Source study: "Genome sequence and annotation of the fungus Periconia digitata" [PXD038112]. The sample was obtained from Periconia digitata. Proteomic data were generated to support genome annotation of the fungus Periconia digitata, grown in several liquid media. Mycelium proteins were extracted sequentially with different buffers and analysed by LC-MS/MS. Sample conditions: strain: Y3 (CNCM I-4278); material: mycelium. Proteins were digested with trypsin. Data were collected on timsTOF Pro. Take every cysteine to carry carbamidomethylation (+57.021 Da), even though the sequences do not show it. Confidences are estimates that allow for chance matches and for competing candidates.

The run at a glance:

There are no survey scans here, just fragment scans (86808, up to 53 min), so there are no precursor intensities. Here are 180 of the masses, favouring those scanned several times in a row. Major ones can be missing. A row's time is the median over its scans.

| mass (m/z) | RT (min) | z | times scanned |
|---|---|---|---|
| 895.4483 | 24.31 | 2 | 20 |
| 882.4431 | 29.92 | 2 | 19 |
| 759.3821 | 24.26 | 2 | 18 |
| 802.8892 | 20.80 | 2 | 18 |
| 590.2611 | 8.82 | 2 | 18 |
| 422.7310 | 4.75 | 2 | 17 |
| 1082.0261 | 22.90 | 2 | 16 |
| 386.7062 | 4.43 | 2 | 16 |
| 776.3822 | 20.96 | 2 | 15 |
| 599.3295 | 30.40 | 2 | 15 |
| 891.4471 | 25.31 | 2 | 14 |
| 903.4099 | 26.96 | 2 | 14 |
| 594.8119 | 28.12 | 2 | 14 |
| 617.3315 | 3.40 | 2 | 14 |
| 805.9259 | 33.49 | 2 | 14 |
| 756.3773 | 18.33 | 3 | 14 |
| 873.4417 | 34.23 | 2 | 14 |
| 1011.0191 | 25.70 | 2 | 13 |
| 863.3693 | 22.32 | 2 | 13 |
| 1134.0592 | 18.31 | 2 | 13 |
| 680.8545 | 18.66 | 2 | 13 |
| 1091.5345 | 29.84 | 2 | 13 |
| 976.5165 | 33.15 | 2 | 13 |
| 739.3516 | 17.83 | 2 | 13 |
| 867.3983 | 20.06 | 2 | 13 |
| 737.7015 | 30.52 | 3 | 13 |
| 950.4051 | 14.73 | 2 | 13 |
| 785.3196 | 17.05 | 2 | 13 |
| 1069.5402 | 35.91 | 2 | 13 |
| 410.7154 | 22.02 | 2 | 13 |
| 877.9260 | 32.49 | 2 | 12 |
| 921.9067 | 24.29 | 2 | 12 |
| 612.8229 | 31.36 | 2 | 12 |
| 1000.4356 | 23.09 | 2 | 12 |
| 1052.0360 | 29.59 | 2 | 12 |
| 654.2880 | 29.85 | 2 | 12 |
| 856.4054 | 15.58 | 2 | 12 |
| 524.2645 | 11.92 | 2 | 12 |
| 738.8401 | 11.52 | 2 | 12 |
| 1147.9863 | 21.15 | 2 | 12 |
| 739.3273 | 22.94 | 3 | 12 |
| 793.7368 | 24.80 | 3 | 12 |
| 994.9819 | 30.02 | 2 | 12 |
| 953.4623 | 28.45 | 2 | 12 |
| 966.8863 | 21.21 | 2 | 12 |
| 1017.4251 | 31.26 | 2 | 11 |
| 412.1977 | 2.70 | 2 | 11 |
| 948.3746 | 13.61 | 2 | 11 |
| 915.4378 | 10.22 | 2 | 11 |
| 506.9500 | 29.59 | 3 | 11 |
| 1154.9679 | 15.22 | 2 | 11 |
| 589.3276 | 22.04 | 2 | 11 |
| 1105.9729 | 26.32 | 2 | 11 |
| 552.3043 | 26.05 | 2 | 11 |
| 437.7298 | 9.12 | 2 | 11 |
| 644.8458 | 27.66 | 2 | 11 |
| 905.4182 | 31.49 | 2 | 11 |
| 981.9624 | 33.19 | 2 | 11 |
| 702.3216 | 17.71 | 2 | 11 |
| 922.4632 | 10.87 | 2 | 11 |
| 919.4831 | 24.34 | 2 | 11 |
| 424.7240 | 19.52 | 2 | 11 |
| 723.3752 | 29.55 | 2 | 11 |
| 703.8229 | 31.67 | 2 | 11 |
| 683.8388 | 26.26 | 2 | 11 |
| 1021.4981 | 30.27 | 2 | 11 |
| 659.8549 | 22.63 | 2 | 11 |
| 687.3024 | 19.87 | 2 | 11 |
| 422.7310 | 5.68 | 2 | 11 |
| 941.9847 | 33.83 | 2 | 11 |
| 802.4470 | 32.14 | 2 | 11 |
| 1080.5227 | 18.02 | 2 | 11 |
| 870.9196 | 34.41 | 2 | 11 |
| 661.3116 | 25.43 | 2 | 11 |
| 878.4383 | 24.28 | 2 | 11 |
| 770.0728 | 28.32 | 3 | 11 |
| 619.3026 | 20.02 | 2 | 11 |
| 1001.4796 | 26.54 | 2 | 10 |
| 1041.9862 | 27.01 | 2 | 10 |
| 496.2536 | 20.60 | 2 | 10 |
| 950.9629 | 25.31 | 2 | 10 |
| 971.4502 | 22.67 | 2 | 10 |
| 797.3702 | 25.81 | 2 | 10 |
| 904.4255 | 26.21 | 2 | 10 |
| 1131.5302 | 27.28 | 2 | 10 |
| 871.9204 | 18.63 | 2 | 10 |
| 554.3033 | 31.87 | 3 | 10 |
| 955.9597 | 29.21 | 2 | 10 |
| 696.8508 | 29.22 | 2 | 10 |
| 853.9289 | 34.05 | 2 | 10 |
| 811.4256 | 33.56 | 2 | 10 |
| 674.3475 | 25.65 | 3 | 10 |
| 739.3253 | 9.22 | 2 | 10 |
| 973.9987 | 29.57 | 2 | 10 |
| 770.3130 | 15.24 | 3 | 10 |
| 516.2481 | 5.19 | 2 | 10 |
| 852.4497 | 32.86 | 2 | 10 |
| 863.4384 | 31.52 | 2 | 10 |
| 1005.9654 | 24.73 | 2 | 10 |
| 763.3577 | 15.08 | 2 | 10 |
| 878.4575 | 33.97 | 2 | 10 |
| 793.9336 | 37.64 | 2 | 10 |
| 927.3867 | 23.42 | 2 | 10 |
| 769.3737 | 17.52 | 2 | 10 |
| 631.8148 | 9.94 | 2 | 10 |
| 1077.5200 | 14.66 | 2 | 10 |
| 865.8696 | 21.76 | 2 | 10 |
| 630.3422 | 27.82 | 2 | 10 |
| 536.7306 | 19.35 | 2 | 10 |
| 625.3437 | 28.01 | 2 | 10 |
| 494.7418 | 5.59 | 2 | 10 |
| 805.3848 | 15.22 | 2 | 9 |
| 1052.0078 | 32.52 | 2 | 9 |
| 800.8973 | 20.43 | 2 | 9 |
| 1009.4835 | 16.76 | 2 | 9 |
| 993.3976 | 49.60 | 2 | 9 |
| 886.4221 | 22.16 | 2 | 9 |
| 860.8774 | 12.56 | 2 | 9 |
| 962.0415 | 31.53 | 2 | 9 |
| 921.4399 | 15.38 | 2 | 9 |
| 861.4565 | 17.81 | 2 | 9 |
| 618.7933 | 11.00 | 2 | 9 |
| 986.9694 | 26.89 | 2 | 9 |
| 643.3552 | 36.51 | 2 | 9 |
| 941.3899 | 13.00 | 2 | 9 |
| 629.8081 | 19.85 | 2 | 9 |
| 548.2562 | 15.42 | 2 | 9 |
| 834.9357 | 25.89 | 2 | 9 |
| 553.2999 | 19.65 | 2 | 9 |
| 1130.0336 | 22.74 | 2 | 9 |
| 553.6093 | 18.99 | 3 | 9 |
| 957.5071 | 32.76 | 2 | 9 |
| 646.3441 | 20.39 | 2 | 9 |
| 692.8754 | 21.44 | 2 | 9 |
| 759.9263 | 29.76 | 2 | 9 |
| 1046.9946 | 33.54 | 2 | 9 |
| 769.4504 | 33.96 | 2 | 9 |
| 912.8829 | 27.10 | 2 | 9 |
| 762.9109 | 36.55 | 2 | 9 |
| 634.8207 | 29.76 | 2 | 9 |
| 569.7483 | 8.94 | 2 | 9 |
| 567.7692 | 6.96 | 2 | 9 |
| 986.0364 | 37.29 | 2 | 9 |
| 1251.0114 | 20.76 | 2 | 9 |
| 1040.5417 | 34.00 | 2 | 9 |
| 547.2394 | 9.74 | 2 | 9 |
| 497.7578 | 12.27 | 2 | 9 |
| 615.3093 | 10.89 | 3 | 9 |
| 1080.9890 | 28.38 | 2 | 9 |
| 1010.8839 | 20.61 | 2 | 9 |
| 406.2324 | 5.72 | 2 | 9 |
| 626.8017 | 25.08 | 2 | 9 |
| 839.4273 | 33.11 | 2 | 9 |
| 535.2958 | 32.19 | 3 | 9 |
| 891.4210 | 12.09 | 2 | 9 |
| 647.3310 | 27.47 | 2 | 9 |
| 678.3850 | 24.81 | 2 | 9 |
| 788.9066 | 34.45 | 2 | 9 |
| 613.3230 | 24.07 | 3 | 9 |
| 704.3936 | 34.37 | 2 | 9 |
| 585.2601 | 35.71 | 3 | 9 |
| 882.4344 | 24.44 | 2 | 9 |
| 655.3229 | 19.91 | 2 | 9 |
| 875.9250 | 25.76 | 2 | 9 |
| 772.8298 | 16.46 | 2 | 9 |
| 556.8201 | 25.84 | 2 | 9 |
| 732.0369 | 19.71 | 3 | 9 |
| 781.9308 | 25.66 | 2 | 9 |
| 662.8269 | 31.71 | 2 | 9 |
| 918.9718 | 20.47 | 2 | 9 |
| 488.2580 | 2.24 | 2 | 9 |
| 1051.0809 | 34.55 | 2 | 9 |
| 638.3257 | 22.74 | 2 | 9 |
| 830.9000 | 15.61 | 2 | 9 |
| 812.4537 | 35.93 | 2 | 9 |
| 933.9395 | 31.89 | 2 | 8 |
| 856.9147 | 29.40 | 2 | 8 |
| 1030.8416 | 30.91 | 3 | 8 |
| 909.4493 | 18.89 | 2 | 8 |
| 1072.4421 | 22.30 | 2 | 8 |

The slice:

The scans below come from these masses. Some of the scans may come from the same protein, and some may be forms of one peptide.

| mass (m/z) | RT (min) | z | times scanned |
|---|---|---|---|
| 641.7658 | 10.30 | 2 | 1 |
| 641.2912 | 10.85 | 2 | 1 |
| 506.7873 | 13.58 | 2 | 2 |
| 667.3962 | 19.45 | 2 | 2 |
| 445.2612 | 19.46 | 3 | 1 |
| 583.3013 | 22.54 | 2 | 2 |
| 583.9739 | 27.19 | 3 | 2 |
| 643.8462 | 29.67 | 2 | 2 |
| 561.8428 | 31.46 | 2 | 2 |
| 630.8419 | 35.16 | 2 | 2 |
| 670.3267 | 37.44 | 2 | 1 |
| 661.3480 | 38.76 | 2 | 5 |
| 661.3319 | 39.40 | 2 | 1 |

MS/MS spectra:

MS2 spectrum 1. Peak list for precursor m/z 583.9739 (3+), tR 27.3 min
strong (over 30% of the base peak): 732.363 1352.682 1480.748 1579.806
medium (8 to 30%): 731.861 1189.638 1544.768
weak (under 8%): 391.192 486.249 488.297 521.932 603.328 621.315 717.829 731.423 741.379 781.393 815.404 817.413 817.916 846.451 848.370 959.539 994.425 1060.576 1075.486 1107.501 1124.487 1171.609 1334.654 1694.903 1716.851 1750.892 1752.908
Best candidate: GLVQYETLDKDEIVK
How sure: very high
From: AAA+ ATPase domain-containing protein (PDIGIT_LOCUS3555, A0A9W4XG69)
Assignments:
391.192  internal VQY
486.249  internal KDEI
488.297  y4+
603.328  y5+
731.423  y6+
731.861  y12-H2O++
732.363  y12-NH3++
781.393  y13-H2O++
846.451  y7+
959.539  y8+
1060.576  y9+
1171.609  y10-H2O+
1189.638  y10+
1334.654  y11-H2O+
1352.682  y11+
1480.748  y12+
1579.806  y13+

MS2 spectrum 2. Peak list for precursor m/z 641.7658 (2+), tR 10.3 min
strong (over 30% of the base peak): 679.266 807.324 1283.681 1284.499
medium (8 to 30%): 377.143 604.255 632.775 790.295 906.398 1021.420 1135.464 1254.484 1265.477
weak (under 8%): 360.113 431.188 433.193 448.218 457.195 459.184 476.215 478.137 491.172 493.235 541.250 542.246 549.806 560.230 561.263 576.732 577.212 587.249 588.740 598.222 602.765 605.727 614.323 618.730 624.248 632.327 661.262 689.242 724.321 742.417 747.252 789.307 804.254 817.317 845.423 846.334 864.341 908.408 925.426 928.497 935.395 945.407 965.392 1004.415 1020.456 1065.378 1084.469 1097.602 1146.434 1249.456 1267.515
Best candidate: FNDVQGCDEAK
How sure: very high
From: AAA+ ATPase domain-containing protein (PDIGIT_LOCUS3555, A0A9W4XG69)
Assignments:
360.113  b3-NH3+
377.143  b3+
448.218  a4+
459.184  b4-NH3+
476.215  b4+
587.249  b5-NH3+
661.262  y6-H2O+
679.266  y6+
789.307  y7-H2O+
790.295  y7-NH3+
807.324  y7+
906.398  y8+
1021.420  y9+
1065.378  b9+
1135.464  y10+

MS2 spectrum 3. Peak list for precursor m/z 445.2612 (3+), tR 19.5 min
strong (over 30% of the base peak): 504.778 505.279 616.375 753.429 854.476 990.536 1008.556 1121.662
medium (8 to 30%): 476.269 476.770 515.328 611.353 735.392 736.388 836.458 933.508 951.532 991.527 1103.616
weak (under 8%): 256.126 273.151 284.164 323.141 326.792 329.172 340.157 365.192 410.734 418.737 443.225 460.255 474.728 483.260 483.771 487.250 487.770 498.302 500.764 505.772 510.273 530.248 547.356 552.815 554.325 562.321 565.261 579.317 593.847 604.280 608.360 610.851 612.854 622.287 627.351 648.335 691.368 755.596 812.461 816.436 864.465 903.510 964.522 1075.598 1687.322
Best candidate: IVIGPTHTQLVR
How sure: high
From: AAA+ ATPase domain-containing protein (PDIGIT_LOCUS3555, A0A9W4XG69)
Assignments:
256.126  internal GPT
340.157  internal THT
418.737  y7-H2O++
476.269  y8++
498.302  y4-NH3+
504.778  y9++
515.328  y4+
552.815  y10-NH3++
610.851  y11++
616.375  y5+
753.429  y6+
836.458  y7-H2O+
854.476  y7+
933.508  y8-H2O+
951.532  y8+
990.536  y9-H2O+
991.527  y9-NH3+
1008.556  y9+
1103.616  y10-H2O+

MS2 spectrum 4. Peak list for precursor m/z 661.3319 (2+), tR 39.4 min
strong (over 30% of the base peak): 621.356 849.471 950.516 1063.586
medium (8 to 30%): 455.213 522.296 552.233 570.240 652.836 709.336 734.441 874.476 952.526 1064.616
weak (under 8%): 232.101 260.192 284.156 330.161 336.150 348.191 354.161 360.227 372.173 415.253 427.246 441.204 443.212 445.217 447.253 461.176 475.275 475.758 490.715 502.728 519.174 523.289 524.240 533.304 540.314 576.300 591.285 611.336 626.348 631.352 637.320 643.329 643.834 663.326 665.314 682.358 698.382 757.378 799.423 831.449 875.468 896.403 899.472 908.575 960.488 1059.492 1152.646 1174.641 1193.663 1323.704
Best candidate: EELTDIVDFLK
How sure: high
From: AAA+ ATPase domain-containing protein (PDIGIT_LOCUS3555, A0A9W4XG69)
Assignments:
260.192  y2+
330.161  internal LTD
354.161  b3-H2O+
372.173  b3+
443.212  internal DIVD
455.213  b4-H2O+
475.758  y8++
522.296  y4+
523.289  y9-H2O++
570.240  b5-H2O+
621.356  y5+
652.836  precursor-NH3++
734.441  y6+
831.449  y7-H2O+
849.471  y7+
950.516  y8+
1063.586  y9+
1174.641  y10-H2O+

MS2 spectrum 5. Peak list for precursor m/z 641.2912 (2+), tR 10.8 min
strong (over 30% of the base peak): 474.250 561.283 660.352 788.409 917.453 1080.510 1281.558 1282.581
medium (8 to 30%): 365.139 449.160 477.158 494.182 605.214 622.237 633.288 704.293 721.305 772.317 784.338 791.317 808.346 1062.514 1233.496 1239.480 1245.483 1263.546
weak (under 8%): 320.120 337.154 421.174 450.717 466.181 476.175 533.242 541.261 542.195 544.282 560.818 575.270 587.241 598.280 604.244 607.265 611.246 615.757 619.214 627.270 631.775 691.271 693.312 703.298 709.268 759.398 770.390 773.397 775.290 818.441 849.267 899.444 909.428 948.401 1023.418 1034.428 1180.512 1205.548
Best candidate: SNYEQVSPETK
How sure: very high
From: AAA+ ATPase domain-containing protein (PDIGIT_LOCUS3555, A0A9W4XG69)
Assignments:
337.154  a3+
365.139  b3+
450.717  y8-NH3++
474.250  y4+
476.175  b4-H2O+
477.158  b4-NH3+
494.182  b4+
561.283  y5+
605.214  b5-NH3+
622.237  b5+
660.352  y6+
693.312  a6+
703.298  b6-H2O+
704.293  b6-NH3+
721.305  b6+
770.390  y7-H2O+
788.409  y7+
791.317  b7-NH3+
808.346  b7+
899.444  y8-H2O+
917.453  y8+
1034.428  b9+
1062.514  y9-H2O+
1080.510  y9+

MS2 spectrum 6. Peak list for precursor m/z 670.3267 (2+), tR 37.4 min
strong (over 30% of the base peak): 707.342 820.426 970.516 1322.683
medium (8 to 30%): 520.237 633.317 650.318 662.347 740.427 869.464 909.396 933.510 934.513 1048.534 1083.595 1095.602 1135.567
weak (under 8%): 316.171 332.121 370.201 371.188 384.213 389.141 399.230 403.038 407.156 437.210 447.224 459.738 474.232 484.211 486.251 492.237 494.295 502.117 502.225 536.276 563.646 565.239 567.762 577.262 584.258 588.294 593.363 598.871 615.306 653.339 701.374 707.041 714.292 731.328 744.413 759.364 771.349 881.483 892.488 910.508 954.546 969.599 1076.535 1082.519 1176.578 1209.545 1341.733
Best candidate: GFSDLLGNVDFR
How sure: very high
From: AAA+ ATPase domain-containing protein (PDIGIT_LOCUS3555, A0A9W4XG69)
Assignments:
389.141  b4-H2O+
407.156  b4+
437.210  y3+
502.225  b5-H2O+
520.237  b5+
536.276  y4+
615.306  b6-H2O+
633.317  b6+
650.318  y5+
707.342  y6+
820.426  y7+
933.510  y8+
934.513  y8+ isotope
1048.534  y9+
1135.567  y10+

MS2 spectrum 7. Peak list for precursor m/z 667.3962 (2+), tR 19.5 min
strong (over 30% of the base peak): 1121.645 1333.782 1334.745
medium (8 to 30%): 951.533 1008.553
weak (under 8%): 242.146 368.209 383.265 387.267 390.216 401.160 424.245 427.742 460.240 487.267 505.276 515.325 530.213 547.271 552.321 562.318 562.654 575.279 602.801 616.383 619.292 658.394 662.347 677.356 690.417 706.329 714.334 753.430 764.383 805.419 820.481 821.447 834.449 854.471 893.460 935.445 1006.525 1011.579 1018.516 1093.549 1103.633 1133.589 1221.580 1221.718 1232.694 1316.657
Same neutral mass as scan 3, in a different charge state and at about the same time. Shared peaks include scan 3's y4+, y5+, y6+, y7+, y8+ and y9+.
Best candidate: IVIGPTHTQLVR
How sure: very high
From: AAA+ ATPase domain-containing protein (PDIGIT_LOCUS3555, A0A9W4XG69)
Assignments:
368.209  y6-H2O++
383.265  b4+
387.267  y3+
427.742  y7++
515.325  y4+
552.321  y10-H2O++
616.383  y5+
658.394  precursor-H2O++
753.430  y6+
854.471  y7+
951.533  y8+
1008.553  y9+
1103.633  y10-H2O+
1121.645  y10+
1333.782  precursor+

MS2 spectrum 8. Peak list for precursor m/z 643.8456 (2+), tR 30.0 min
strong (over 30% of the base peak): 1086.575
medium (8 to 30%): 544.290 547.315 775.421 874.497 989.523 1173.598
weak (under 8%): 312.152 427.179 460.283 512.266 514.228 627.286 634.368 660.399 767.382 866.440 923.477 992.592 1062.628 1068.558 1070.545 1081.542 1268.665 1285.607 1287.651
Best candidate: ISPDVDLSTIAR
How sure: very high
From: AAA+ ATPase domain-containing protein (PDIGIT_LOCUS3555, A0A9W4XG69)
Assignments:
312.152  internal PDV
427.179  internal PDVD
460.283  y4+
512.266  b5+
547.315  y5+
627.286  b6+
660.399  y6+
775.421  y7+
874.497  y8+
989.523  y9+
1068.558  y10-H2O+
1086.575  y10+
1173.598  y11+

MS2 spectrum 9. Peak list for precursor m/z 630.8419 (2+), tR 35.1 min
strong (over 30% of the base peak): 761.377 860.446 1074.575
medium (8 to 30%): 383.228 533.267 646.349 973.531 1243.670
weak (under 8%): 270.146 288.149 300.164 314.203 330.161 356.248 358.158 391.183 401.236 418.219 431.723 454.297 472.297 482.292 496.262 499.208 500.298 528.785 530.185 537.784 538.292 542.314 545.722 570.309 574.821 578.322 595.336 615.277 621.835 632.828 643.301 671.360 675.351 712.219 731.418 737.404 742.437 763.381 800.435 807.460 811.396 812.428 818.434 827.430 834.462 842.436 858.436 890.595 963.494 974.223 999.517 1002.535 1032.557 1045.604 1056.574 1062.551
Best candidate: SVTLVDLEWAK
How sure: very high
From: AAA+ ATPase domain-containing protein (PDIGIT_LOCUS3555, A0A9W4XG69)
Assignments:
270.146  b3-H2O+
314.203  internal VTL
358.158  internal DLE
383.228  b4-H2O+
401.236  b4+
482.292  b5-H2O+
500.298  b5+
528.785  y9-H2O++
533.267  y4+
578.322  y10-H2O++
621.835  precursor-H2O++
646.349  y5+
761.377  y6+
842.436  y7-H2O+
860.446  y7+
973.531  y8+
1056.574  y9-H2O+
1074.575  y9+

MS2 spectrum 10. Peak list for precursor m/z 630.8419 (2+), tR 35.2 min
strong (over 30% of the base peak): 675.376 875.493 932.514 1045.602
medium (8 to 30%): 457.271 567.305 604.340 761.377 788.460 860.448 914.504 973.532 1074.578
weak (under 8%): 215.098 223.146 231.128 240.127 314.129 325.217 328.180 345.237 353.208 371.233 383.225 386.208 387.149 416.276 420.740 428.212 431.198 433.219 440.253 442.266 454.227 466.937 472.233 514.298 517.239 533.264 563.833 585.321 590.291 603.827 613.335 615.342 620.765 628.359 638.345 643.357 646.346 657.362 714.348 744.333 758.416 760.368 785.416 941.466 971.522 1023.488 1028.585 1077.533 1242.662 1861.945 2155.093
Same precursor as scan 9 and at about the same time. Recurring here: scan 9's y4+, y5+, y6+, y7+, y8+ and y9+.
Best candidate: SVTLVDLEWAK
How sure: very high
From: AAA+ ATPase domain-containing protein (PDIGIT_LOCUS3555, A0A9W4XG69)
Assignments:
383.225  b4-H2O+
533.264  y4+
615.342  b6+
646.346  y5+
761.377  y6+
860.448  y7+
973.532  y8+
1074.578  y9+

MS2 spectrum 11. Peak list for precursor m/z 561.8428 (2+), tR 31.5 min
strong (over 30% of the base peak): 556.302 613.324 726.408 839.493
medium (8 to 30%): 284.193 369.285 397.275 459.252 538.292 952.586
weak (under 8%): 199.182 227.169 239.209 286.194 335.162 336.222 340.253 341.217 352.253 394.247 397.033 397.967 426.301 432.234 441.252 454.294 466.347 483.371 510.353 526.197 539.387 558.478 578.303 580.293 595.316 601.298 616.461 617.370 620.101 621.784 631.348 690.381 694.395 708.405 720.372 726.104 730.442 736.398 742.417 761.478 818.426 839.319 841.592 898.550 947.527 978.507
Best candidate: GILLIGPPGTGK
How sure: very high
From: AAA+ ATPase domain-containing protein (PDIGIT_LOCUS3555, A0A9W4XG69)
Assignments:
284.193  b3+
340.253  internal ILL
369.285  a4+
397.275  b4+
459.252  y5+
510.353  b5+
538.292  y6-H2O+
556.302  y6+
595.316  y7-H2O+
613.324  y7+
708.405  y8-H2O+
726.408  y8+
761.478  b8+
839.493  y9+
952.586  y10+

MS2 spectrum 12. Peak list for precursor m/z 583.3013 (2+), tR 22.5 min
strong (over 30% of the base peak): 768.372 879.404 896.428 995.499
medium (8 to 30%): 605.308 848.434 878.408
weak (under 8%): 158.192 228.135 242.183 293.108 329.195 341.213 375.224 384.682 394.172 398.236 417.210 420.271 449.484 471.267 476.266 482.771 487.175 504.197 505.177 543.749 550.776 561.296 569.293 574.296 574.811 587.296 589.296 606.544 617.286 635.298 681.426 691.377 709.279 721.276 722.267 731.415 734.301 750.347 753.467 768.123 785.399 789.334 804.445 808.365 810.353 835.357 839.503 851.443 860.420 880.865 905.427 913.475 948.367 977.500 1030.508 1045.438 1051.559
Against scan 1, this peptide measures about 584.31 Da lighter. Moved by the same mass: scan 1's y8+ to 375.224 (y3+ here), y9+ to 476.266 (y4+ here), y11+ to 768.372 (y6+ here), y12+ to 896.428 (y7+ here), y13+ to 995.499 (y8+ here).
Best candidate: GLVQYETLDK
How sure: very high
From: AAA+ ATPase domain-containing protein (PDIGIT_LOCUS3555, A0A9W4XG69)
Assignments:
242.183  a3+
293.108  internal YE
341.213  internal LVQ
375.224  y3+
398.236  b4+
476.266  y4+
561.296  b5+
574.296  precursor-H2O++
587.296  y5-H2O+
605.308  y5+
768.372  y6+
878.408  y7-H2O+
879.404  y7-NH3+
896.428  y7+
995.499  y8+

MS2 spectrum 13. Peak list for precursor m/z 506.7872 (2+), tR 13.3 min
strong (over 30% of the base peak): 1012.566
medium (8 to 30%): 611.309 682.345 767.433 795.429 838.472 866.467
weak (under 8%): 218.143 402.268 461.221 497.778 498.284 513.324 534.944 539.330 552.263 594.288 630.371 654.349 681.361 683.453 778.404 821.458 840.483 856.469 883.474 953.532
Best candidate: RPELDALAK
How sure: very high
From: AAA+ ATPase domain-containing protein (PDIGIT_LOCUS3555, A0A9W4XG69)
Assignments:
402.268  y4+
497.778  precursor-H2O++
594.288  b5-NH3+
611.309  b5+
630.371  y6+
654.349  a6+
682.345  b6+
767.433  a7+
778.404  b7-NH3+
795.429  b7+
838.472  a8+
856.469  y8+
866.467  b8+
1012.566  precursor+

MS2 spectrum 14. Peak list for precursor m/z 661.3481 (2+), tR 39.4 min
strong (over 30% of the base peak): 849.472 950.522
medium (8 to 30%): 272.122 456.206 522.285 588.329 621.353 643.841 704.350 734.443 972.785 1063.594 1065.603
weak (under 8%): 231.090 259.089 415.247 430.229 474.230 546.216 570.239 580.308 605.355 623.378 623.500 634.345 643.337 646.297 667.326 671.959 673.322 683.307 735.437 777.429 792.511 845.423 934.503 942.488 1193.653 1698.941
The same precursor as scan 4 and at about the same time. Shared peaks include that scan's y4+, y5+, y6+, y7+, y8+ and y9+.
Best candidate: EELTDIVDFLK
How sure: very high
From: AAA+ ATPase domain-containing protein (PDIGIT_LOCUS3555, A0A9W4XG69)
Assignments:
259.089  b2+
522.285  y4+
570.239  b5-H2O+
621.353  y5+
683.307  b6-H2O+
734.443  y6+
849.472  y7+
950.522  y8+
1063.594  y9+

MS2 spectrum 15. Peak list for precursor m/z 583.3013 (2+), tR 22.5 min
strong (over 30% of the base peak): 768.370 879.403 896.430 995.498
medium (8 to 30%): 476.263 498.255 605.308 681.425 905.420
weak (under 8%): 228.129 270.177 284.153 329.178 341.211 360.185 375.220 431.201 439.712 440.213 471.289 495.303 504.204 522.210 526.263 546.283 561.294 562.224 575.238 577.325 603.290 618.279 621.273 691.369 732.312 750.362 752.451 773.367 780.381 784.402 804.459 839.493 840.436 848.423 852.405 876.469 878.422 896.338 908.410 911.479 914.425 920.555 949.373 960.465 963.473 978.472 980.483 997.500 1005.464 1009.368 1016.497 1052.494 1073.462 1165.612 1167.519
The same precursor as scan 12 and at about the same time. Shared peaks include scan 12's b5+, y3+, y4+, y5+, y6+, y7+ and y8+.
Best candidate: GLVQYETLDK
How sure: very high
From: AAA+ ATPase domain-containing protein (PDIGIT_LOCUS3555, A0A9W4XG69)
Assignments:
270.177  b3+
375.220  y3+
439.712  y7-H2O++
440.213  y7-NH3++
476.263  y4+
498.255  y8++
546.283  y9-NH3++
561.294  b5+
605.308  y5+
750.362  y6-H2O+
768.370  y6+
773.367  b7-H2O+
878.422  y7-H2O+
879.403  y7-NH3+
896.430  y7+
978.472  y8-NH3+
995.498  y8+

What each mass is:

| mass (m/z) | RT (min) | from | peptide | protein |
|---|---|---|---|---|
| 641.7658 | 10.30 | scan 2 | FNDVQGCDEAK | AAA+ ATPase domain-containing protein (A0A9W4XG69) |
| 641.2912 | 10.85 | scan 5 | SNYEQVSPETK | AAA+ ATPase domain-containing protein (A0A9W4XG69) |
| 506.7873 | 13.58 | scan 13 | RPELDALAK | AAA+ ATPase domain-containing protein (A0A9W4XG69) |
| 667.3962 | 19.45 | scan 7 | IVIGPTHTQLVR | AAA+ ATPase domain-containing protein (A0A9W4XG69) |
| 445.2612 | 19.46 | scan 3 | IVIGPTHTQLVR | AAA+ ATPase domain-containing protein (A0A9W4XG69) |
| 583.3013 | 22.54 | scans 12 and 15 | GLVQYETLDK | AAA+ ATPase domain-containing protein (A0A9W4XG69) |
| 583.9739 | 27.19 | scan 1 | GLVQYETLDKDEIVK | AAA+ ATPase domain-containing protein (A0A9W4XG69) |
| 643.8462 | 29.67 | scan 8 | ISPDVDLSTIAR | AAA+ ATPase domain-containing protein (A0A9W4XG69) |
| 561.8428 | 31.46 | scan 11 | GILLIGPPGTGK | AAA+ ATPase domain-containing protein (A0A9W4XG69) |
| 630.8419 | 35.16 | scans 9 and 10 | SVTLVDLEWAK | AAA+ ATPase domain-containing protein (A0A9W4XG69) |
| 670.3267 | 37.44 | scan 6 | GFSDLLGNVDFR | AAA+ ATPase domain-containing protein (A0A9W4XG69) |
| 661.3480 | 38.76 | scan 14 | EELTDIVDFLK | AAA+ ATPase domain-containing protein (A0A9W4XG69) |
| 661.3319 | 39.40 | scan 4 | EELTDIVDFLK | AAA+ ATPase domain-containing protein (A0A9W4XG69) |

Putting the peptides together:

- Scans 1, 2, 3, 4, 5, 6, 7, 8, 9, 10, 11, 12, 13, 14 and 15: 11 peptides of AAA+ ATPase domain-containing protein (PDIGIT_LOCUS3555, A0A9W4XG69). These scans cover residues 89-100, 268-289, 304-315, 454-465, 493-503, 621-643 and 669-692 of its 742 residues.